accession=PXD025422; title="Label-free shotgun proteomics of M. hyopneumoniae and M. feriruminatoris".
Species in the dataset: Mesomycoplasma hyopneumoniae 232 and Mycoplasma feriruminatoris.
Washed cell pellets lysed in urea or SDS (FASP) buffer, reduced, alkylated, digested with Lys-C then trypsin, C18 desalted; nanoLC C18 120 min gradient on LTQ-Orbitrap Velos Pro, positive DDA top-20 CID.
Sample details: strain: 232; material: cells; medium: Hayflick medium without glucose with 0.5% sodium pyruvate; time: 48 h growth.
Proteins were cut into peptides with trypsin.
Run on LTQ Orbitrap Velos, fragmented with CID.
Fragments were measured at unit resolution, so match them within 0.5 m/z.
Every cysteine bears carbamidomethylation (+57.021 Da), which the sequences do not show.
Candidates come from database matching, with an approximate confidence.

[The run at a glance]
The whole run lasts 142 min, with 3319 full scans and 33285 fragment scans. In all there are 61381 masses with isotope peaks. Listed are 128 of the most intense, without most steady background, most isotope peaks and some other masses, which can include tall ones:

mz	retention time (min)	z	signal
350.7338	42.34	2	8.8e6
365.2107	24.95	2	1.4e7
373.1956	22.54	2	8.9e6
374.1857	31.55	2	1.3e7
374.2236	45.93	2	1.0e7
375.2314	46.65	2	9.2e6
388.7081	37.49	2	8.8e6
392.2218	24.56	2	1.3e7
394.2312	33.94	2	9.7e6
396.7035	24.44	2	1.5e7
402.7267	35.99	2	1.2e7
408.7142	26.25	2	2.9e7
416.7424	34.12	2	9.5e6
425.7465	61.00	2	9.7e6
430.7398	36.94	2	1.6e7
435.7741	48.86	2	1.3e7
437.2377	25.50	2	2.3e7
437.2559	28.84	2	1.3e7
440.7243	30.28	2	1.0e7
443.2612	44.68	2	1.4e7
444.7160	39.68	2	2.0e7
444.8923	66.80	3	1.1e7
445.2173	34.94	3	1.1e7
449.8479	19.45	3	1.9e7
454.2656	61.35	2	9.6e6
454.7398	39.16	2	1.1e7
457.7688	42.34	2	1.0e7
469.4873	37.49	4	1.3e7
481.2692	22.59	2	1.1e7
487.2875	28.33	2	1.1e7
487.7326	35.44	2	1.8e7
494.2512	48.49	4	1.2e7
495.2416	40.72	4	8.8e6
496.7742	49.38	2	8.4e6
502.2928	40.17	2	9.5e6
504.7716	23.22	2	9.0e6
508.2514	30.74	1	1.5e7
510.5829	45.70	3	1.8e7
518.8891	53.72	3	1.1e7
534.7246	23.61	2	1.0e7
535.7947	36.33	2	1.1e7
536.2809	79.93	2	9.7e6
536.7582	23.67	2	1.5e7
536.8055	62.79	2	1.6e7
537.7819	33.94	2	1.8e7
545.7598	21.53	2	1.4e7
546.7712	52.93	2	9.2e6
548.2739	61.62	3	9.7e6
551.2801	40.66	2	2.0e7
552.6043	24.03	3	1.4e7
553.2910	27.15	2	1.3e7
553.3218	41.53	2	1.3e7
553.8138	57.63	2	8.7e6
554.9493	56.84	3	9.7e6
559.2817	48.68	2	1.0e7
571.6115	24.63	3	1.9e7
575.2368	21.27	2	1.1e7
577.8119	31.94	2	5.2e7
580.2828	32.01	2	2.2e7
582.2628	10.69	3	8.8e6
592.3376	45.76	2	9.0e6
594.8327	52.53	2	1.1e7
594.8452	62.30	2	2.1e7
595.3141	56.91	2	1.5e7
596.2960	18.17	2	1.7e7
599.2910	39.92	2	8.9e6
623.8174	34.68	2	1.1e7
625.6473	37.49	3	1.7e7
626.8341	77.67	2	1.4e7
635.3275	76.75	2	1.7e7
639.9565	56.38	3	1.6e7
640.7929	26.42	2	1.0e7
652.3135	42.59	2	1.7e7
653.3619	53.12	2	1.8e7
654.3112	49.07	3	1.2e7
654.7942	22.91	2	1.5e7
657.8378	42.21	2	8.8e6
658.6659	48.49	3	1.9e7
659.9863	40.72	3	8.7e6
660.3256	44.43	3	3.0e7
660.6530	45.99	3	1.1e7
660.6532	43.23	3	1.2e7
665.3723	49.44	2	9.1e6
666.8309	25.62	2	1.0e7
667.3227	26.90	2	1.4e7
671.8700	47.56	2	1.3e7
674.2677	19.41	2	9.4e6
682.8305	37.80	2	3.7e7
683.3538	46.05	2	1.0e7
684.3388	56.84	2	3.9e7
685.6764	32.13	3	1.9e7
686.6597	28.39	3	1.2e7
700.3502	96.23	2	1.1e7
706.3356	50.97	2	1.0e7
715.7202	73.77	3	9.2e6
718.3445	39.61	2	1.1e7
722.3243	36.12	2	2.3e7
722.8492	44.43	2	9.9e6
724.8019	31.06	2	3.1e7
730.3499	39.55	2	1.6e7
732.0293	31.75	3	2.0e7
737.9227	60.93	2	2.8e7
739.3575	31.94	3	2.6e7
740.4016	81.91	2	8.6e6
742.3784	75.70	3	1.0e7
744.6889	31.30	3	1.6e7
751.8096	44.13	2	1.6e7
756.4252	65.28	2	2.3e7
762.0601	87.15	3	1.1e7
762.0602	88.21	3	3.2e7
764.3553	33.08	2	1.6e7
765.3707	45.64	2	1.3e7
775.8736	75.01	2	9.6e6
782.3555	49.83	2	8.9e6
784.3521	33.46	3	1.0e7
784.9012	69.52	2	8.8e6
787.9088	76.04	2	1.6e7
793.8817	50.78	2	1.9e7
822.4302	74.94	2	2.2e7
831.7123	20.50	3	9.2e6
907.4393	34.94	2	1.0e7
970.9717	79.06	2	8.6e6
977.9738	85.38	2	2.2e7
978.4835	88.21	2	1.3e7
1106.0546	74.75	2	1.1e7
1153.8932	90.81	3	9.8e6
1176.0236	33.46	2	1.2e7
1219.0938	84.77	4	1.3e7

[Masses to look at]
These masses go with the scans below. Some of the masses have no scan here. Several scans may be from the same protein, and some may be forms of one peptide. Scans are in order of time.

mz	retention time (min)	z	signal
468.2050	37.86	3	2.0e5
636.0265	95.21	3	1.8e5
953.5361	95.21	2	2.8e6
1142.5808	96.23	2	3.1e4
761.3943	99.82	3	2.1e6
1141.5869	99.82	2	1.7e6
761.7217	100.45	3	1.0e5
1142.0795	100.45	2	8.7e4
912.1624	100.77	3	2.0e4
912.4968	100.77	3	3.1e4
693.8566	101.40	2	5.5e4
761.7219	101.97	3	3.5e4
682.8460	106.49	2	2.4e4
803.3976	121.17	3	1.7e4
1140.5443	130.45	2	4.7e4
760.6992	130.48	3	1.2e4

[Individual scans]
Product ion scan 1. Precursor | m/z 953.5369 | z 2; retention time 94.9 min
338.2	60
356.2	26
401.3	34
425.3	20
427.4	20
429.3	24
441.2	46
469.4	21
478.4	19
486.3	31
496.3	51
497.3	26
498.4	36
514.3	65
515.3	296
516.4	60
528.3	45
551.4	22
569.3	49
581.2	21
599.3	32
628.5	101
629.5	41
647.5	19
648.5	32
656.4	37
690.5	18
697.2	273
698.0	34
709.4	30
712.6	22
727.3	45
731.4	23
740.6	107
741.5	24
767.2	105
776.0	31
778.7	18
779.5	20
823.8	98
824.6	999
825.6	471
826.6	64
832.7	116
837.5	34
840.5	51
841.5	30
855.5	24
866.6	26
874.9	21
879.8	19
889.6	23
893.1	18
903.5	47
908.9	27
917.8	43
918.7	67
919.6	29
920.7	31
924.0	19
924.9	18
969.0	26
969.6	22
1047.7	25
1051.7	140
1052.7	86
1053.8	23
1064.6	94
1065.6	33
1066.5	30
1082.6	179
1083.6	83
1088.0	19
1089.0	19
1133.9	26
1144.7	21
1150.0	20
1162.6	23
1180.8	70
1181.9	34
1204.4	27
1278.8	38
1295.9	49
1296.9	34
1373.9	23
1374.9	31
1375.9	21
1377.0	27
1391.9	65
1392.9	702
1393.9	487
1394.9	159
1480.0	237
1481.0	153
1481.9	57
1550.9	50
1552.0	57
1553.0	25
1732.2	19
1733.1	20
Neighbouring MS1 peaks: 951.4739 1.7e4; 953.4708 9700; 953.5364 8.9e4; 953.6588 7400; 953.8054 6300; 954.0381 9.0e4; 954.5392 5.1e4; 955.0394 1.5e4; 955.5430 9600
Putative peptide: EILASPDEVQPVINILR
Reliability: secure
Source protein: Protein p97 cilium adhesin (P97, Q601L9, Mesomycoplasma hyopneumoniae)
Fragment assignments:
401.3 → y3
515.3 → y4
628.5 → y5
824.6 → y7
1051.7 → y9
1180.8 → y10
1295.9 → y11
648.5 → y11^2
1392.9 → y12
697.2 → y12^2
1480.0 → y13
740.6 → y13^2
1550.9 → y14
832.7 → y15^2
356.2 → b3
427.4 → b4
514.3 → b5
855.5 → b8
1082.6 → b10
1391.9 → b13
498.4 → y4-NH3
767.2 → y14-H2O^2
823.8 → y15-H2O^2
496.3 → b5-H2O
837.5 → b8-H2O
1064.6 → b10-H2O
1162.6 → b11-NH3
486.3 → a5
516.4 → y4 M+1
629.5 → y5 M+1
825.6 → y7 M+1
1052.7 → y9 M+1
1083.6 → b10 M+1
1181.9 → y10 M+1
1296.9 → y11 M+1
1393.9 → y12 M+1
1481.0 → y13 M+1
1552.0 → y14 M+1

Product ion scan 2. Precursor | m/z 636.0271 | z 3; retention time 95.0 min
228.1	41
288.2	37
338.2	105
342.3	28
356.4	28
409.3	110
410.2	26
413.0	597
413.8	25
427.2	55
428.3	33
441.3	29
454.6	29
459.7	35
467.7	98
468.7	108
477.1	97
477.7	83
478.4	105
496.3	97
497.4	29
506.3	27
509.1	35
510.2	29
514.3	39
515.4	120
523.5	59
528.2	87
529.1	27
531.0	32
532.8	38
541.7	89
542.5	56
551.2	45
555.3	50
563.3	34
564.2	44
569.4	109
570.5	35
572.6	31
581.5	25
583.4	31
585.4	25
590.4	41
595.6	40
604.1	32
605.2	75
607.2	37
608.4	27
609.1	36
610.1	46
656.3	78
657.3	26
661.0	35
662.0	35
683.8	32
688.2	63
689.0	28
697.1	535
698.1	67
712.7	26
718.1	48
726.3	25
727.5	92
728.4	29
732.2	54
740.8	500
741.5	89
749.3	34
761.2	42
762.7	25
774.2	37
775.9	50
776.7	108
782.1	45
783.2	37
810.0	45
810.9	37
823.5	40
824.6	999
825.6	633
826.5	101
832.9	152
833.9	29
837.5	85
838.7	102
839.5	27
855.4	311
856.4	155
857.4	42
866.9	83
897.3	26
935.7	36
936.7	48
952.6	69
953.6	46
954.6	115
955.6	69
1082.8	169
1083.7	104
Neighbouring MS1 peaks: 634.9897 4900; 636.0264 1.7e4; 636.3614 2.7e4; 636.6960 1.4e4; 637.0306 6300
The same neutral mass as scan 1, at another charge and at about the same time. The peaks in common include scan 1's b5, b8, b10, y4, y7, y12^2, y13^2 and y15^2.
Putative peptide: EILASPDEVQPVINILR
Reliability: secure
Source protein: Protein p97 cilium adhesin (P97, Q601L9, Mesomycoplasma hyopneumoniae)
Fragment assignments:
288.2 → y2
515.4 → y4
727.5 → y6
824.6 → y7
413.0 → y7^2
952.6 → y8
477.1 → y8^2
697.1 → y12^2
740.8 → y13^2
832.9 → y15^2
356.4 → b3
427.2 → b4
514.3 → b5
855.4 → b8
954.6 → b9
477.7 → b9^2
1082.8 → b10
541.7 → b10^2
866.9 → b16^2
338.2 → b3-H2O
409.3 → b4-H2O
496.3 → b5-H2O
837.5 → b8-H2O
410.2 → b4-H2O M+1
728.4 → y6 M+1
825.6 → y7 M+1
856.4 → b8 M+1
953.6 → y8 M+1
955.6 → b9 M+1
1083.7 → b10 M+1

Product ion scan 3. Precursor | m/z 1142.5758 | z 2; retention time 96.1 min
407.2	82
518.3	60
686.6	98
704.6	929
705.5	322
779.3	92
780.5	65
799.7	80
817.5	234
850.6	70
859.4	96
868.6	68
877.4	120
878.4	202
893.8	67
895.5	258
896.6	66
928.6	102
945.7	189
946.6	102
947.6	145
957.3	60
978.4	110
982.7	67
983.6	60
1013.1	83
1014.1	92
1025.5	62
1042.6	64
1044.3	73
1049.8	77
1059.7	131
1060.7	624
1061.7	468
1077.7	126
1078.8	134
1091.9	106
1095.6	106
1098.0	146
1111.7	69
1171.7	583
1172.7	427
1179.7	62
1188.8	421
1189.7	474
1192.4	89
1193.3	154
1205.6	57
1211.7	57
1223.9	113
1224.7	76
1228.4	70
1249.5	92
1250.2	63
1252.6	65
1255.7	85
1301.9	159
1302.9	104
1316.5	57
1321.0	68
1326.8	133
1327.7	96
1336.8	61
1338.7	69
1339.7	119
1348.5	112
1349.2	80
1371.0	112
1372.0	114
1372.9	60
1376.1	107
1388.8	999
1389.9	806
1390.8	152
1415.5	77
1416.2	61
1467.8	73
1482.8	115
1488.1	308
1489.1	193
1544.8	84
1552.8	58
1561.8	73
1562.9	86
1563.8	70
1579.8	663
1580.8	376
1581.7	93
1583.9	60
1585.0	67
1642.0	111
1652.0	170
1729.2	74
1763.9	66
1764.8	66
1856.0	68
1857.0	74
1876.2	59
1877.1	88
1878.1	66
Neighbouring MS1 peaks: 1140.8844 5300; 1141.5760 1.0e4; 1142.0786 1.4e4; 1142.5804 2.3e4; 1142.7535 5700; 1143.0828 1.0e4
Putative peptide: DSSTNQYVSIQ(+0.98)N(+0.98)QIPSLFLK
Reliability: uncertain
Other candidates: DSSTNQYVSIQN(+0.98)Q(+0.98)IPSLFLK [uncertain]; DSSTNQYVSIQ(+0.98)NQ(+0.98)IPSLFLK [outside chance]
The doubt is over which residue is modified.
Source protein: Protein p97 cilium adhesin (P97, Q601L9, Mesomycoplasma hyopneumoniae)
Fragment assignments, taking the likeliest candidate:
407.2 → y3
704.6 → y6
945.7 → y8
1060.7 → y9
1189.7 → y10
1389.9 → y12
1652.0 → y14
947.6 → y16^2
895.5 → b8
1095.6 → b10
1339.7 → b12
1467.8 → b13
1764.8 → b16
928.6 → y8-NH3
1876.2 → y16-H2O
1877.1 → y16-NH3
779.3 → b7-NH3
877.4 → b8-H2O
878.4 → b8-NH3
1552.8 → a14
686.6 → y6-H2O or y12-H2O^2
705.5 → y6 M+1
896.6 → b8 M+1
946.6 → y8 M+1
1061.7 → y9 M+1
1390.8 → y12 M+1

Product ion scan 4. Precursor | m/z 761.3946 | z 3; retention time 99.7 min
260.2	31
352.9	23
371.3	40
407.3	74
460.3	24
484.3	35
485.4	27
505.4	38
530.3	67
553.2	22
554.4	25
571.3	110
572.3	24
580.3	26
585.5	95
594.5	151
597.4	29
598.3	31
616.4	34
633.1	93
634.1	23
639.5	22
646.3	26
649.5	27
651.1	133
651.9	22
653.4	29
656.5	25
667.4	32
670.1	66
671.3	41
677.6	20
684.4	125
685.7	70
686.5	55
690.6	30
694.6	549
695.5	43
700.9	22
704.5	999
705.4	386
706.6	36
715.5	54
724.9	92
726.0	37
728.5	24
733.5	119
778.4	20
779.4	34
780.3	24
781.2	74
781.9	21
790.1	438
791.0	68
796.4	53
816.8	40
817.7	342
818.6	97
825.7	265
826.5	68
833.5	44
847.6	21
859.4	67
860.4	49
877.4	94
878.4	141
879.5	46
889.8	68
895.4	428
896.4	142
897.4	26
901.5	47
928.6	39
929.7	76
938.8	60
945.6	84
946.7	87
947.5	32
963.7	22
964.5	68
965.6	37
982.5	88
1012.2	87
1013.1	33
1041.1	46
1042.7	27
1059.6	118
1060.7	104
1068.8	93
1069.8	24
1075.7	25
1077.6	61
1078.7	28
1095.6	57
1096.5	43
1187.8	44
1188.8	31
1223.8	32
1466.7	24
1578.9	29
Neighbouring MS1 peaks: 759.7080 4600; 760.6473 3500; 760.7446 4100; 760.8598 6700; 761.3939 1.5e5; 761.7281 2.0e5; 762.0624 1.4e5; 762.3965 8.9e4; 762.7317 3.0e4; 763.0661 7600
Putative peptide: DSSTNQYVSIQNQIPSLFLK
Reliability: secure
Source protein: Protein p97 cilium adhesin (P97, Q601L9, Mesomycoplasma hyopneumoniae)
Fragment assignments:
260.2 → y2
407.3 → y3
704.5 → y6
817.7 → y7
945.6 → y8
1059.6 → y9
530.3 → y9^2
1187.8 → y10
594.5 → y10^2
651.1 → y11^2
694.6 → y12^2
825.7 → y14^2
946.7 → y16^2
796.4 → b7
895.4 → b8
982.5 → b9
1095.6 → b10
733.5 → b13^2
1578.9 → b14
790.1 → b14^2
1012.2 → b18^2
1068.8 → b19^2
928.6 → y8-NH3
585.5 → y10-H2O^2
778.4 → b7-H2O
877.4 → b8-H2O
878.4 → b8-NH3
964.5 → b9-H2O
705.4 → y6 M+1
818.6 → y7 M+1
879.5 → b8-NH3 M+1
896.4 → b8 M+1
965.6 → b9-H2O M+1
1096.5 → b10 M+1
1188.8 → y10 M+1

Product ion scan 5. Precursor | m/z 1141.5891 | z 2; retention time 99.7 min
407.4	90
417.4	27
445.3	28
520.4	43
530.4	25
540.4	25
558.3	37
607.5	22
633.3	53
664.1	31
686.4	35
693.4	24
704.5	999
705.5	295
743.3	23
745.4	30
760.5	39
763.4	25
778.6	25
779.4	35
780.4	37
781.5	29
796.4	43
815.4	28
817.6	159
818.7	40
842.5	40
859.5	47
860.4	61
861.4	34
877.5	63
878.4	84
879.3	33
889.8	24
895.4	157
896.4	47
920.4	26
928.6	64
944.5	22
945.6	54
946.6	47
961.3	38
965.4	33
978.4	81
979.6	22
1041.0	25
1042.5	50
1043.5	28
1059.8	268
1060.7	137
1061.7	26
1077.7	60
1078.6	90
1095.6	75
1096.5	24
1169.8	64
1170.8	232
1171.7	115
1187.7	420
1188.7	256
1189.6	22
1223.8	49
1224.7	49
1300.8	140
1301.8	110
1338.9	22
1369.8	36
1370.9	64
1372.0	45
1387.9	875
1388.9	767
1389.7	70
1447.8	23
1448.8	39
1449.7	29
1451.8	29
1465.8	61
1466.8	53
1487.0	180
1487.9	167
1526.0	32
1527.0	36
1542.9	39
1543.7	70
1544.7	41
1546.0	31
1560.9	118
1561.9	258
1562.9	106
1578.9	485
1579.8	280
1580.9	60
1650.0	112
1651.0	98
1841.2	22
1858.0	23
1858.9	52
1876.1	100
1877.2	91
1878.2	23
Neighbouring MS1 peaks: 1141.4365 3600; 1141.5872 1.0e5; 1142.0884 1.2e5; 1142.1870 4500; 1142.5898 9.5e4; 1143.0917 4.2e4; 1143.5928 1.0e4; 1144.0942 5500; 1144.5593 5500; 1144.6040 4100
The same neutral mass as scan 4, at another charge and at about the same time. Shared peaks include scan 4's b10, b14, y3, y6, y7, y8, y9 and y10.
Putative peptide: DSSTNQYVSIQNQIPSLFLK
Reliability: secure
Source protein: Protein p97 cilium adhesin (P97, Q601L9, Mesomycoplasma hyopneumoniae)
Fragment assignments:
407.4 → y3
520.4 → y4
607.5 → y5
704.5 → y6
817.6 → y7
945.6 → y8
1059.8 → y9
1187.7 → y10
1300.8 → y11
1387.9 → y12
1487.0 → y13
1650.0 → y14
633.3 → b6
796.4 → b7
895.4 → b8
1095.6 → b10
1223.8 → b11
1465.8 → b13
1578.9 → b14
1876.1 → b17
928.6 → y8-NH3
1169.8 → y10-H2O
1170.8 → y10-NH3
1369.8 → y12-H2O
779.4 → b7-NH3
877.5 → b8-H2O
878.4 → b8-NH3
965.4 → b9-NH3
1078.6 → b10-NH3
1447.8 → b13-H2O
1448.8 → b13-NH3
1560.9 → b14-H2O
1561.9 → b14-NH3
1858.0 → b17-H2O
1858.9 → b17-NH3
705.5 → y6 M+1
818.7 → y7 M+1
879.3 → b8-NH3 M+1
896.4 → b8 M+1
1060.7 → y9 M+1
1096.5 → b10 M+1
1171.7 → y10-NH3 M+1
1188.7 → y10 M+1
1301.8 → y11 M+1
1388.9 → y12 M+1
1449.7 → b13-NH3 M+1
1466.8 → b13 M+1
1487.9 → y13 M+1
1562.9 → b14-NH3 M+1
1579.8 → b14 M+1
1651.0 → y14 M+1
1877.2 → b17 M+1

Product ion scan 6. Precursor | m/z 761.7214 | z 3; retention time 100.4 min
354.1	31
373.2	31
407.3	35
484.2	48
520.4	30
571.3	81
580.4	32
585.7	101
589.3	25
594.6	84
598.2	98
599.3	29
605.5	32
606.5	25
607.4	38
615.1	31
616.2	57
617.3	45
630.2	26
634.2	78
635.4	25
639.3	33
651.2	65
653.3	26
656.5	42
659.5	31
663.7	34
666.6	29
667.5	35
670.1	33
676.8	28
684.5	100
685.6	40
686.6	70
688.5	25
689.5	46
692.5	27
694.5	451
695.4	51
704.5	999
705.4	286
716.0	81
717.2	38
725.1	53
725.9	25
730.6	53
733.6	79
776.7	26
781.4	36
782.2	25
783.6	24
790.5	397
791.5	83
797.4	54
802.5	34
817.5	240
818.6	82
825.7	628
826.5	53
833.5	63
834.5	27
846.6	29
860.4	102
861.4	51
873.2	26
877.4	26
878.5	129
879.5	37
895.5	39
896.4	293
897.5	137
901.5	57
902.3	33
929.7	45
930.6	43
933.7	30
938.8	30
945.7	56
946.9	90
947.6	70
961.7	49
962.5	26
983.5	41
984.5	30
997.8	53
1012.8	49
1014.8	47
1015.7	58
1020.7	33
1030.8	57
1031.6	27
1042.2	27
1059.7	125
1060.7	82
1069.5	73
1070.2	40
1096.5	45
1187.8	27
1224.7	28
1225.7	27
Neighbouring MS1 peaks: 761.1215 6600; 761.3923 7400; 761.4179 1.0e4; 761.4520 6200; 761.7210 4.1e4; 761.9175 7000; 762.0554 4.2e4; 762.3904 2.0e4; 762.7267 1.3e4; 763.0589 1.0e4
Relative to scan 5, this peptide measures about 0.98 Da heavier. The peaks in common include that scan's y3, y4, y5, y6, y7, y9 and y10.
Putative peptide: DSSTN(+0.98)QYVSIQNQIPSLFLK
Reliability: favoured
Other candidates: DSSTNQ(+0.98)YVSIQNQIPSLFLK [outside chance]
The doubt is over which residue is modified.
Source protein: Protein p97 cilium adhesin (P97, Q601L9, Mesomycoplasma hyopneumoniae)
Fragment assignments, taking the likeliest candidate:
407.3 → y3
520.4 → y4
607.4 → y5
704.5 → y6
817.5 → y7
1059.7 → y9
1187.8 → y10
594.6 → y10^2
694.5 → y12^2
825.7 → y14^2
946.9 → y16^2
634.2 → b6
896.4 → b8
983.5 → b9
1096.5 → b10
790.5 → b14^2
616.2 → b6-H2O
635.4 → b6 M+1
705.4 → y6 M+1
818.6 → y7 M+1
897.5 → b8 M+1
984.5 → b9 M+1
1060.7 → y9 M+1

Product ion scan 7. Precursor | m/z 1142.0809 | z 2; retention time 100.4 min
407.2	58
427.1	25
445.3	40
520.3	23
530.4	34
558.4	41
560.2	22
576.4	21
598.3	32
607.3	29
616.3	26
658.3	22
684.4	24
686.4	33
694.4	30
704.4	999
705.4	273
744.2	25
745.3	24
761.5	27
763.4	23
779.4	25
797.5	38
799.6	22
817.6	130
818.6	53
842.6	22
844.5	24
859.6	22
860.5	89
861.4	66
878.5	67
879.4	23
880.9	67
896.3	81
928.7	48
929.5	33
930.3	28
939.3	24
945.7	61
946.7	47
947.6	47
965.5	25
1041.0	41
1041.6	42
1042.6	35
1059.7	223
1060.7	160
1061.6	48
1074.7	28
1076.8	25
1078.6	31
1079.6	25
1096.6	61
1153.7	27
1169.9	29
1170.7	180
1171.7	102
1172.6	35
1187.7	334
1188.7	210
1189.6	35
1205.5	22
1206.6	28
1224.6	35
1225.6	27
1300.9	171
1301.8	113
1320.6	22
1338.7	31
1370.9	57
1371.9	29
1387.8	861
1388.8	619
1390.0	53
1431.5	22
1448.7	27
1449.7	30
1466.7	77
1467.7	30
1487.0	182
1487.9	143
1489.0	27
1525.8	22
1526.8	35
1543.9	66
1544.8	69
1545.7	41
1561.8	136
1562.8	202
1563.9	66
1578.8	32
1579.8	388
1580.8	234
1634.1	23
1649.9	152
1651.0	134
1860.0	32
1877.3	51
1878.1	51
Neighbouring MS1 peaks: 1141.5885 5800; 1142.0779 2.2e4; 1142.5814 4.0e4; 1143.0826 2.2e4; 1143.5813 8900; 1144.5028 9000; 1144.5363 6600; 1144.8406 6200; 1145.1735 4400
Compared with scan 5, the neutral mass is about 0.98 Da heavier. The peaks in common include that scan's y7, y8, y9, y10, y11, y12, y13 and y14.
Putative peptide: DSSTN(+0.98)QYVSIQNQIPSLFLK
Reliability: favoured
Other candidates: DSSTNQ(+0.98)YVSIQNQIPSLFLK [outside chance]
The doubt is over which residue is modified.
Source protein: Protein p97 cilium adhesin (P97, Q601L9, Mesomycoplasma hyopneumoniae)
Fragment assignments, taking the likeliest candidate:
407.2 → y3
520.3 → y4
607.3 → y5
704.4 → y6
817.6 → y7
945.7 → y8
1059.7 → y9
1187.7 → y10
1300.9 → y11
1387.8 → y12
1487.0 → y13
1649.9 → y14
797.5 → b7
896.3 → b8
1096.6 → b10
1224.6 → b11
1338.7 → b12
1466.7 → b13
1579.8 → b14
686.4 → y6-H2O
799.6 → y7-H2O
928.7 → y8-NH3
1170.7 → y10-NH3
1370.9 → y12-NH3
616.3 → b6-H2O
779.4 → b7-H2O
878.5 → b8-H2O
965.5 → b9-H2O
1206.6 → b11-H2O
1320.6 → b12-H2O
1448.7 → b13-H2O
1449.7 → b13-NH3
1561.8 → b14-H2O
1562.8 → b14-NH3
1860.0 → b17-NH3
705.4 → y6 M+1
818.6 → y7 M+1
929.5 → y8-NH3 M+1
946.7 → y8 M+1
1060.7 → y9 M+1
1171.7 → y10-NH3 M+1
1188.7 → y10 M+1
1225.6 → b11 M+1
1301.8 → y11 M+1
1371.9 → y12-NH3 M+1
1388.8 → y12 M+1
1467.7 → b13 M+1
1487.9 → y13 M+1
1563.9 → b14-NH3 M+1
1580.8 → b14 M+1
1651.0 → y14 M+1

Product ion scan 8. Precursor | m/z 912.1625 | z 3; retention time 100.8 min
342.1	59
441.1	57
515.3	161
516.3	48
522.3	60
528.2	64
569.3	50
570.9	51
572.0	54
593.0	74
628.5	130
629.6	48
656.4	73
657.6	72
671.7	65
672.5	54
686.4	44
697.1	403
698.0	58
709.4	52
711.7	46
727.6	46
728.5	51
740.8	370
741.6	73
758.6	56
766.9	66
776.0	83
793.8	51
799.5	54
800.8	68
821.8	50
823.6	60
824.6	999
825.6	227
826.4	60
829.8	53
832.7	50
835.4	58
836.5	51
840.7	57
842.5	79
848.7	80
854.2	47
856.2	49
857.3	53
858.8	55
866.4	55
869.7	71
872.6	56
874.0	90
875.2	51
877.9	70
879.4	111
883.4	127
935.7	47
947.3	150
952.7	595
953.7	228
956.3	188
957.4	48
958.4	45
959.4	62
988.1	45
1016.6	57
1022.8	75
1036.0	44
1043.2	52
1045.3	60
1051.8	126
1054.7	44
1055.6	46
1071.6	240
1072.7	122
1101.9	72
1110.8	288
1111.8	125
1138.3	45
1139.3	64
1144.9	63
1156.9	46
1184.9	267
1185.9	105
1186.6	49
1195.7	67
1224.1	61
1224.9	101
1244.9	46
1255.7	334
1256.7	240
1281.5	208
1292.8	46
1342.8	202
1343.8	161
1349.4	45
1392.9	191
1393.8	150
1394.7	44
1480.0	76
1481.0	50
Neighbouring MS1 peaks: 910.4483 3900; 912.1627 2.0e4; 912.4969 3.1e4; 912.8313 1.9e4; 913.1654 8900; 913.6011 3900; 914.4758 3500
Relative to scan 2, the neutral mass is about 828.41 Da heavier. Recurring here: scan 2's y6, y7, y8, y12^2, y13^2 and y15^2. Moved by the same mass, divided by the ion's charge: scan 2's b4 to 1255.7 (b12 here), b5 to 1342.8 (b13 here), b10^2 to 956.3 (b18^2 here).
Putative peptide: ADLSQSAREILASPDEVQPVINILR
Reliability: secure
Source protein: Protein p97 cilium adhesin (P97, Q601L9, Mesomycoplasma hyopneumoniae)
Fragment assignments:
628.5 → y5
727.6 → y6
824.6 → y7
952.7 → y8
1051.8 → y9
1392.9 → y12
697.1 → y12^2
1480.0 → y13
740.8 → y13^2
776.0 → y14^2
832.7 → y15^2
1071.6 → b10
1255.7 → b12
1342.8 → b13
842.5 → b16^2
956.3 → b18^2
935.7 → y8-NH3
656.4 → b7-NH3
947.3 → b18-H2O^2
515.3 → b5 or y4
1110.8 → y20^2 or b21^2
629.6 → y5 M+1
825.6 → y7 M+1
1072.7 → b10 M+1
1256.7 → b12 M+1
1343.8 → b13 M+1
1393.8 → y12 M+1
1481.0 → y13 M+1

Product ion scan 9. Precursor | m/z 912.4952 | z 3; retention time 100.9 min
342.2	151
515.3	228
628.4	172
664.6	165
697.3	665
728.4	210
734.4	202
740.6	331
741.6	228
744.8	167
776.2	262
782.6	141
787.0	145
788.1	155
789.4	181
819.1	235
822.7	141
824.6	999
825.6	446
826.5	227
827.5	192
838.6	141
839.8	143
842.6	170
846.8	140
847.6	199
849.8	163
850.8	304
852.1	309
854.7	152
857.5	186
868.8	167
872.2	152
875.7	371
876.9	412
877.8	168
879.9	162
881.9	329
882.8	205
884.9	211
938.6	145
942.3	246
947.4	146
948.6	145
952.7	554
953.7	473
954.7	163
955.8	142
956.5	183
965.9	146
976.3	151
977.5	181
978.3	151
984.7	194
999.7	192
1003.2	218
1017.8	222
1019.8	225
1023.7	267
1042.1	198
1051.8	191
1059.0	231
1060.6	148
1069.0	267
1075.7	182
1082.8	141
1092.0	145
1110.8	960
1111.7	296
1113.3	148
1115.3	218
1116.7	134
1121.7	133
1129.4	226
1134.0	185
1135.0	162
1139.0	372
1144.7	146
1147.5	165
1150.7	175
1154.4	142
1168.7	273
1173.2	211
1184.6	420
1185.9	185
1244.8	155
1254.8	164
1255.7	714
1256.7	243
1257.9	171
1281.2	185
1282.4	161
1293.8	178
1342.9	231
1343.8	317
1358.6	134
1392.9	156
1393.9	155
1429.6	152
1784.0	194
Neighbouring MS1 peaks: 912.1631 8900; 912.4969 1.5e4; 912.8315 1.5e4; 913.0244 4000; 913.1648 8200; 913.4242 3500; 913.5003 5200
Putative peptide: ADLSQSAREILASPDEVQPVINILR at M+1
Reliability: favoured
Other candidates: ADLSQ(+0.98)SAREILASPDEVQPVINILR [outside chance]; ADLSQSAREILASPDEVQPVIN(+0.98)ILR [outside chance]; ADLSQSAREILASPDEVQ(+0.98)PVINILR [outside chance]
The 1 Da shift has two readings: isotope or deamidation.
Source protein: Protein p97 cilium adhesin (P97, Q601L9, Mesomycoplasma hyopneumoniae)
Fragment assignments, taking the likeliest candidate:
824.6 → y7
952.7 → y8
1051.8 → y9
1392.9 → y12
697.3 → y12^2
740.6 → y13^2
776.2 → y14^2
1184.6 → b11
1255.7 → b12
1342.9 → b13
842.6 → b16^2
515.3 → y4 or b5
628.4 → y5 or b12^2
1110.8 → y20^2 or b21^2
825.6 → y7 M+1
1256.7 → b12 M+1
1393.9 → y12 M+1

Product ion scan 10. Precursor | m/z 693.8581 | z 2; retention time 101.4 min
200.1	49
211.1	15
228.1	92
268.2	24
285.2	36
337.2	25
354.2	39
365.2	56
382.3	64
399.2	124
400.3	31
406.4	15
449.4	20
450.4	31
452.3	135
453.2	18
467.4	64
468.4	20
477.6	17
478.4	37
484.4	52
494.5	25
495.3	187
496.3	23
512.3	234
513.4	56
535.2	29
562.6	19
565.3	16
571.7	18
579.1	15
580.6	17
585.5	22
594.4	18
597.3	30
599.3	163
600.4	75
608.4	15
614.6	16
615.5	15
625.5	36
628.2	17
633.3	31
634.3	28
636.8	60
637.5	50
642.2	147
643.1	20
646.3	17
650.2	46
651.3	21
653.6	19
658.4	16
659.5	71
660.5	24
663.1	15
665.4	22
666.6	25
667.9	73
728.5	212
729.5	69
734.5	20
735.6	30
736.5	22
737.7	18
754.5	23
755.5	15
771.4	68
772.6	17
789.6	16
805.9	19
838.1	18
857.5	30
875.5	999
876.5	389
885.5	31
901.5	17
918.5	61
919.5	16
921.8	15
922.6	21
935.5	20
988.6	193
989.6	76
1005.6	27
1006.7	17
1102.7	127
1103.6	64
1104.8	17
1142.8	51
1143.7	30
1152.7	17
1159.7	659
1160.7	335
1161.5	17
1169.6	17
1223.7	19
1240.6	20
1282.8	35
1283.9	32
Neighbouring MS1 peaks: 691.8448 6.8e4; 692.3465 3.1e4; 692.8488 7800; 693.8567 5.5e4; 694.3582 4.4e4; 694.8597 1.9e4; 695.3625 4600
Putative peptide: NLGNIFEFSFAK
Reliability: secure
Source protein: Protein p97 cilium adhesin (P97, Q601L9, Mesomycoplasma hyopneumoniae)
Fragment assignments:
365.2 → y3
452.3 → y4
599.3 → y5
728.5 → y6
875.5 → y7
988.6 → y8
1102.7 → y9
1159.7 → y10
228.1 → b2
285.2 → b3
399.2 → b4
512.3 → b5
659.5 → b6
935.5 → b8
1240.6 → b11
857.5 → y7-H2O
268.2 → b3-NH3
382.3 → b4-NH3
494.5 → b5-H2O
495.3 → b5-NH3
771.4 → b7-NH3
918.5 → b8-NH3
1005.6 → b9-NH3
484.4 → a5
400.3 → b4 M+1
453.2 → y4 M+1
496.3 → b5-NH3 M+1
513.4 → b5 M+1
600.4 → y5 M+1
660.5 → b6 M+1
729.5 → y6 M+1
772.6 → b7-NH3 M+1
876.5 → y7 M+1
919.5 → b8-NH3 M+1
989.6 → y8 M+1
1006.7 → b9-NH3 M+1
1103.6 → y9 M+1
1160.7 → y10 M+1

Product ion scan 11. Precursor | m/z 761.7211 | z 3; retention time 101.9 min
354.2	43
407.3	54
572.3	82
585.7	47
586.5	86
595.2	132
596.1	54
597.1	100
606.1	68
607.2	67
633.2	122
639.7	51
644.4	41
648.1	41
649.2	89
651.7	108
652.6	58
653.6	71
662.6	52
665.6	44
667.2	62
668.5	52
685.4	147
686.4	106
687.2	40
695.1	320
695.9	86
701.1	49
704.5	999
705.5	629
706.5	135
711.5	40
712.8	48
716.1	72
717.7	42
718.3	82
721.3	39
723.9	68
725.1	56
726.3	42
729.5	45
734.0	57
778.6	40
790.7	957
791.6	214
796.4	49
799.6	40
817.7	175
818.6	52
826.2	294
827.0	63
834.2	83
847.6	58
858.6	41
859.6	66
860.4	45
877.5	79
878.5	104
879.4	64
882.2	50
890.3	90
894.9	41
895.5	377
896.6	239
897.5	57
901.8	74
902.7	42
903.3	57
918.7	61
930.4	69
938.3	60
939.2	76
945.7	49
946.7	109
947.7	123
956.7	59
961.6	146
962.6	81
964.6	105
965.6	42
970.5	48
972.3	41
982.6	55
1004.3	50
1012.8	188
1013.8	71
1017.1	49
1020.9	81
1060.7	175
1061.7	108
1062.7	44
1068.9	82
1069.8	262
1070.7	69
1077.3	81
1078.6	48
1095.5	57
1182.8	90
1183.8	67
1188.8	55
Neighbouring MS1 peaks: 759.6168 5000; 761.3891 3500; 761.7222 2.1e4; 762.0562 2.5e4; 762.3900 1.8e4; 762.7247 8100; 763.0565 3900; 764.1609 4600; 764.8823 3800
Relative to scan 5, the neutral mass is about 0.98 Da heavier. Recurring here: scan 5's b6, b7, b8, b10, y3, y6, y7 and y8.
Putative peptide: DSSTNQYVSIQN(+0.98)QIPSLFLK
Reliability: favoured
Other candidates: DSSTNQYVSIQNQ(+0.98)IPSLFLK [outside chance]
The doubt is over which residue is modified.
Source protein: Protein p97 cilium adhesin (P97, Q601L9, Mesomycoplasma hyopneumoniae)
Fragment assignments, taking the likeliest candidate:
407.3 → y3
704.5 → y6
817.7 → y7
945.7 → y8
1060.7 → y9
1188.8 → y10
595.2 → y10^2
651.7 → y11^2
695.1 → y12^2
826.2 → y14^2
890.3 → y15^2
633.2 → b6
796.4 → b7
895.5 → b8
982.6 → b9
1095.5 → b10
790.7 → b14^2
1012.8 → b18^2
799.6 → y7-H2O
877.5 → b8-H2O
878.5 → b8-NH3
818.6 → y7 M+1
879.4 → b8-NH3 M+1
896.6 → b8 M+1
1061.7 → y9 M+1

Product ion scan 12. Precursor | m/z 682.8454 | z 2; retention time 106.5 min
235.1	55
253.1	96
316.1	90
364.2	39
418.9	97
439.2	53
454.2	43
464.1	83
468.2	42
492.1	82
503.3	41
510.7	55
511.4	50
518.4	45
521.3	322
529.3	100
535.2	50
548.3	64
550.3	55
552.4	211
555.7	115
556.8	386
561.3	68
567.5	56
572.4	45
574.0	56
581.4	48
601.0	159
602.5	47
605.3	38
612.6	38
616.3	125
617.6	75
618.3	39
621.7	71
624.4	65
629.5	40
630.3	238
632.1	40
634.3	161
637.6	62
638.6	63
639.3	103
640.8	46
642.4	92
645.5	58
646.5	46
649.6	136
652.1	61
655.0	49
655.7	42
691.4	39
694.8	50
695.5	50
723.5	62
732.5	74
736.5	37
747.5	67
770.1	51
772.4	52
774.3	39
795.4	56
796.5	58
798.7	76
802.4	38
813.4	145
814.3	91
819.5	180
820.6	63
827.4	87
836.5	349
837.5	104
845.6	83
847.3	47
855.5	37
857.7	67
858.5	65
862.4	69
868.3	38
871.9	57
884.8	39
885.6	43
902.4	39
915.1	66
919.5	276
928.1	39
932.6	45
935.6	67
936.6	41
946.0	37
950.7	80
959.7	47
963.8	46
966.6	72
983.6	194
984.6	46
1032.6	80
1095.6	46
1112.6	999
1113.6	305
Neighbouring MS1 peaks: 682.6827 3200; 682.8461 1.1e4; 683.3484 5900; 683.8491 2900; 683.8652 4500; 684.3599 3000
Putative peptide: LPNNLGNIFEFS
Reliability: secure
Source protein: Protein p97 cilium adhesin (P97, Q601L9, Mesomycoplasma hyopneumoniae)
Fragment assignments:
253.1 → y2
529.3 → y4
642.4 → y5
813.4 → y7
439.2 → b4
552.4 → b5
723.5 → b7
836.5 → b8
983.6 → b9
1112.6 → b10
235.1 → y2-H2O
795.4 → y7-H2O
535.2 → b5-NH3
819.5 → b8-NH3
966.6 → b9-NH3
1095.6 → b10-NH3
581.4 → a6
814.3 → y7 M+1
820.6 → b8-NH3 M+1
837.5 → b8 M+1
984.6 → b9 M+1
1113.6 → b10 M+1

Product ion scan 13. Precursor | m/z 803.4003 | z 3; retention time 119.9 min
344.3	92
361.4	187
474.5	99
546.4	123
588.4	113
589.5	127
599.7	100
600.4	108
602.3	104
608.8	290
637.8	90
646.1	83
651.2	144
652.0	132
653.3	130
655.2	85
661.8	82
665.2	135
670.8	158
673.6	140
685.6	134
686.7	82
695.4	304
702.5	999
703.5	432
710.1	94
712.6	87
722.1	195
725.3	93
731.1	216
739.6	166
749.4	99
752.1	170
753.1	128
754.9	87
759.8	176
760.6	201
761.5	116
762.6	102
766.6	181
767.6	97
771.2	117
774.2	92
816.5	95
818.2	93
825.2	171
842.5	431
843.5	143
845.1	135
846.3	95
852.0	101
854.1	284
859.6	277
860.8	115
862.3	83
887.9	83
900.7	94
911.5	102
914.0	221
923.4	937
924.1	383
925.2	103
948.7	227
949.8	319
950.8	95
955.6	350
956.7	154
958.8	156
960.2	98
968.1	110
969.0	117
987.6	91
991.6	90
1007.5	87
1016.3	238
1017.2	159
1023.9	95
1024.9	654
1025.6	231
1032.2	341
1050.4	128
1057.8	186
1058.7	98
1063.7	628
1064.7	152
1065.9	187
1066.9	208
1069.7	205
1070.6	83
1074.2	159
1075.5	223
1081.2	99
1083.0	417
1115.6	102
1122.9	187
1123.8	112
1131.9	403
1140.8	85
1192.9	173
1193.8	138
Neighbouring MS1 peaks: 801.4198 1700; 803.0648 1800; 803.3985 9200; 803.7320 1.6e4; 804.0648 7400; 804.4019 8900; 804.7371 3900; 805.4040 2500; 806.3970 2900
Putative peptide: KDNSSYFLNFEDFVNNLTLK
Reliability: secure
Source protein: Protein p97 cilium adhesin (P97, Q601L9, Mesomycoplasma hyopneumoniae)
Fragment assignments:
361.4 → y3
474.5 → y4
588.4 → y5
702.5 → y6
948.7 → y8
1063.7 → y9
1083.0 → y18^2
1140.8 → y19^2
695.4 → b6
842.5 → b7
955.6 → b8
1069.7 → b9
673.6 → b11^2
731.1 → b12^2
854.1 → b14^2
968.1 → b16^2
1024.9 → b17^2
1131.9 → b19^2
703.5 → y6 M+1
843.5 → b7 M+1
956.7 → b8 M+1
1064.7 → y9 M+1
1070.6 → b9 M+1

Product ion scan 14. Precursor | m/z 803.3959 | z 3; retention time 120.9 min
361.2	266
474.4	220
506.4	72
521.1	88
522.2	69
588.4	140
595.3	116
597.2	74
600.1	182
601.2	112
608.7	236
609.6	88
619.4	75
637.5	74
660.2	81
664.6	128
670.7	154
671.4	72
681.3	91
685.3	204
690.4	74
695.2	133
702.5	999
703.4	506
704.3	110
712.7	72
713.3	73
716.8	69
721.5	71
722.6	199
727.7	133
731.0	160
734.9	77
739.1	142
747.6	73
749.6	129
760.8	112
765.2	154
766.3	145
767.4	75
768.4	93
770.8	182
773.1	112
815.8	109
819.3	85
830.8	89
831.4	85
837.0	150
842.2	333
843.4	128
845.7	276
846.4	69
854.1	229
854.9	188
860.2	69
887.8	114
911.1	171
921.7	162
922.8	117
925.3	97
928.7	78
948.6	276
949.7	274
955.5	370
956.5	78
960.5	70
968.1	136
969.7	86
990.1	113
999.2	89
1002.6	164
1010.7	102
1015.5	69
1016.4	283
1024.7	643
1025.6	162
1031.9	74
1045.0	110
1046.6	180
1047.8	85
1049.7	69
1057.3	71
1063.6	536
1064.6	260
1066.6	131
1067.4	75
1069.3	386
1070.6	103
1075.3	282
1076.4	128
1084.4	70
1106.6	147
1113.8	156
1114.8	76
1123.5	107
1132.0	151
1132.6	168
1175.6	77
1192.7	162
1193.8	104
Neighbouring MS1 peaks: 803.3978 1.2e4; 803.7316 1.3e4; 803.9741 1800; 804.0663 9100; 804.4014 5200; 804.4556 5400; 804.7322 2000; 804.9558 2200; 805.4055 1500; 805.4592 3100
Same precursor as scan 13. The peaks in common include scan 13's b16^2, b17^2, y3, y4, y5, y6, y8 and y9.
Putative peptide: KDNSSYFLNFEDFVNNLTLK
Reliability: secure
Source protein: Protein p97 cilium adhesin (P97, Q601L9, Mesomycoplasma hyopneumoniae)
Fragment assignments:
361.2 → y3
474.4 → y4
588.4 → y5
702.5 → y6
948.6 → y8
1063.6 → y9
1192.7 → y10
670.7 → y11^2
727.7 → y12^2
842.2 → b7
955.5 → b8
1069.3 → b9
608.7 → b10^2
731.0 → b12^2
854.1 → b14^2
911.1 → b15^2
968.1 → b16^2
1024.7 → b17^2
1075.3 → b18^2
1175.6 → y10-NH3
1015.5 → b17-H2O^2
703.4 → y6 M+1
843.4 → b7 M+1
956.5 → b8 M+1
1064.6 → y9 M+1
1193.8 → y10 M+1

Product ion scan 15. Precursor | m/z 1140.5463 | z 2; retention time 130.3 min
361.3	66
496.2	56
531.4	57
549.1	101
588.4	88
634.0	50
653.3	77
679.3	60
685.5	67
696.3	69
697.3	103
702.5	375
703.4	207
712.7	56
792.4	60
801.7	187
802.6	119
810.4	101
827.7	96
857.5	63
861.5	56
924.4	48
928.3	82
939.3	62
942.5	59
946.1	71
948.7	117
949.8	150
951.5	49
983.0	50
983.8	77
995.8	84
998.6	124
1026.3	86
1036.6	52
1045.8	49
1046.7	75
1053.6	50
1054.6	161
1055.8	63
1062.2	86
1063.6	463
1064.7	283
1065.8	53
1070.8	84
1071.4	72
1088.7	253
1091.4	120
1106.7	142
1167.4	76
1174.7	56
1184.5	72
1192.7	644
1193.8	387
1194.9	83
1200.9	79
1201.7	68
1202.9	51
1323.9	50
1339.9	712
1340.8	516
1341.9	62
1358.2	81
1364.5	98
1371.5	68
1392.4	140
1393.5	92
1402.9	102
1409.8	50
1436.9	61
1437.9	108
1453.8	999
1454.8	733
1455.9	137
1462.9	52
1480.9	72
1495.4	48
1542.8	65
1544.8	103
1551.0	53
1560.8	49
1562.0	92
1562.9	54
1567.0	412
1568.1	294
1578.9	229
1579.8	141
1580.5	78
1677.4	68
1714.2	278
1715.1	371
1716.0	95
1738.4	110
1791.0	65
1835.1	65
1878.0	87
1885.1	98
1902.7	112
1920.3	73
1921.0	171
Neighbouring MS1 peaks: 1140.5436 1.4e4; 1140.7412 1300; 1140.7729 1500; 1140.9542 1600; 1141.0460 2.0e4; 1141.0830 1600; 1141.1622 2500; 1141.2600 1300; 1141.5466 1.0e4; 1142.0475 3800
Compared with scan 14, this peptide measures about 128.09 Da lighter. Shared peaks include that scan's y3, y5, y6, y8, y9 and y10. Shifted by that mass: scan 14's b8 to 827.7 (b7 here).
Putative peptide: DNSSYFLNFEDFVNNLTLK
Reliability: secure
Source protein: Protein p97 cilium adhesin (P97, Q601L9, Mesomycoplasma hyopneumoniae)
Fragment assignments:
361.3 → y3
588.4 → y5
702.5 → y6
801.7 → y7
948.7 → y8
1063.6 → y9
1192.7 → y10
1339.9 → y11
1453.8 → y12
1567.0 → y13
1714.2 → y14
857.5 → y14^2
939.3 → y15^2
1026.3 → y17^2
827.7 → b7
1088.7 → b9
1578.9 → b13
685.5 → y6-NH3
1045.8 → y9-H2O
1046.7 → y9-NH3
1174.7 → y10-H2O
1436.9 → y12-NH3
696.3 → b6-H2O
697.3 → b6-NH3
810.4 → b7-NH3
924.4 → b8-NH3
1462.9 → b12-NH3
1560.8 → b13-H2O
703.4 → y6 M+1
802.6 → y7 M+1
1064.7 → y9 M+1
1193.8 → y10 M+1
1340.8 → y11 M+1
1454.8 → y12 M+1
1568.1 → y13 M+1
1579.8 → b13 M+1

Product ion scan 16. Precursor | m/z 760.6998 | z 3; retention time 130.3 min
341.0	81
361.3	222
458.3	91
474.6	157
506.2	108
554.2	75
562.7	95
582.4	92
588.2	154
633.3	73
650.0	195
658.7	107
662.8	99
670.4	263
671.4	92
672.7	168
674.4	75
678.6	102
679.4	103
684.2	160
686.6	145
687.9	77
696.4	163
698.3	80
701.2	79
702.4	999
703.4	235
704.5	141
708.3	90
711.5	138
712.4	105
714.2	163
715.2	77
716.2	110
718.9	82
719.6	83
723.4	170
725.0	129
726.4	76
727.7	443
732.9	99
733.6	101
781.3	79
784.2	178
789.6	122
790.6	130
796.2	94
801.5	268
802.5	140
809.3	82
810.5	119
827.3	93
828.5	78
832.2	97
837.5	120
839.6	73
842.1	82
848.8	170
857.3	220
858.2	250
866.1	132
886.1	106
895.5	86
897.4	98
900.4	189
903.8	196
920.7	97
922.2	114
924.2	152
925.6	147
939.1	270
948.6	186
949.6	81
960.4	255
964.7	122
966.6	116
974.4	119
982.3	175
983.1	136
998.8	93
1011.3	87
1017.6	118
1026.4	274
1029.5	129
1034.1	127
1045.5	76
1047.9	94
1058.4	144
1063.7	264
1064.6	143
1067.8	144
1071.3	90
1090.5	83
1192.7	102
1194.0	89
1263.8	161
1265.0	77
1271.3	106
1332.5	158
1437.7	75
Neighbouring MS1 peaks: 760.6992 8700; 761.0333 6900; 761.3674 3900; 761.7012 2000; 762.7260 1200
The same neutral mass as scan 15, at another charge and at about the same time. Recurring here: scan 15's y3, y6, y7, y8, y9, y10 and y15^2.
Putative peptide: DNSSYFLNFEDFVNNLTLK
Reliability: secure
Source protein: Protein p97 cilium adhesin (P97, Q601L9, Mesomycoplasma hyopneumoniae)
Fragment assignments:
361.3 → y3
702.4 → y6
801.5 → y7
948.6 → y8
1063.7 → y9
1192.7 → y10
670.4 → y11^2
727.7 → y12^2
784.2 → y13^2
939.1 → y15^2
1332.5 → b11
903.8 → b15^2
960.4 → b16^2
1011.3 → b17^2
1067.8 → b18^2
1045.5 → y9-H2O
703.4 → y6 M+1
802.5 → y7 M+1
949.6 → y8 M+1
1064.6 → y9 M+1

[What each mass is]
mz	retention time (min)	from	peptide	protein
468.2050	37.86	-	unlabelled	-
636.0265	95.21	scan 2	EILASPDEVQPVINILR	P97
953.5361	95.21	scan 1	EILASPDEVQPVINILR	P97
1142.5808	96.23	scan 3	DSSTNQYVSIQ(+0.98)N(+0.98)QIPSLFLK (site uncertain)	P97
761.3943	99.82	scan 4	DSSTNQYVSIQNQIPSLFLK	P97
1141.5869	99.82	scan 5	DSSTNQYVSIQNQIPSLFLK	P97
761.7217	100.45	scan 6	DSSTN(+0.98)QYVSIQNQIPSLFLK (site uncertain)	P97
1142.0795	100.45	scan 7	DSSTN(+0.98)QYVSIQNQIPSLFLK (site uncertain)	P97
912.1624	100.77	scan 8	ADLSQSAREILASPDEVQPVINILR	P97
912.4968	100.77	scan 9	ADLSQSAREILASPDEVQPVINILR at M+1 (uncertain)	P97
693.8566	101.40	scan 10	NLGNIFEFSFAK	P97
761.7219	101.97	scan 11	DSSTNQYVSIQN(+0.98)QIPSLFLK (site uncertain)	P97
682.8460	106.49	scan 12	LPNNLGNIFEFS	P97
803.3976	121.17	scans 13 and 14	KDNSSYFLNFEDFVNNLTLK	P97
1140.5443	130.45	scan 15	DNSSYFLNFEDFVNNLTLK	P97
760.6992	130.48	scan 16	DNSSYFLNFEDFVNNLTLK	P97

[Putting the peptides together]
- Scans 1, 2, 3, 4, 5, 6, 7, 8, 9, 10, 11, 12, 13, 14, 15 and 16: 7 peptides of Protein p97 cilium adhesin (P97, Q601L9, Mesomycoplasma hyopneumoniae). These scans cover residues 252-311 and 315-334 of its 1108 residues.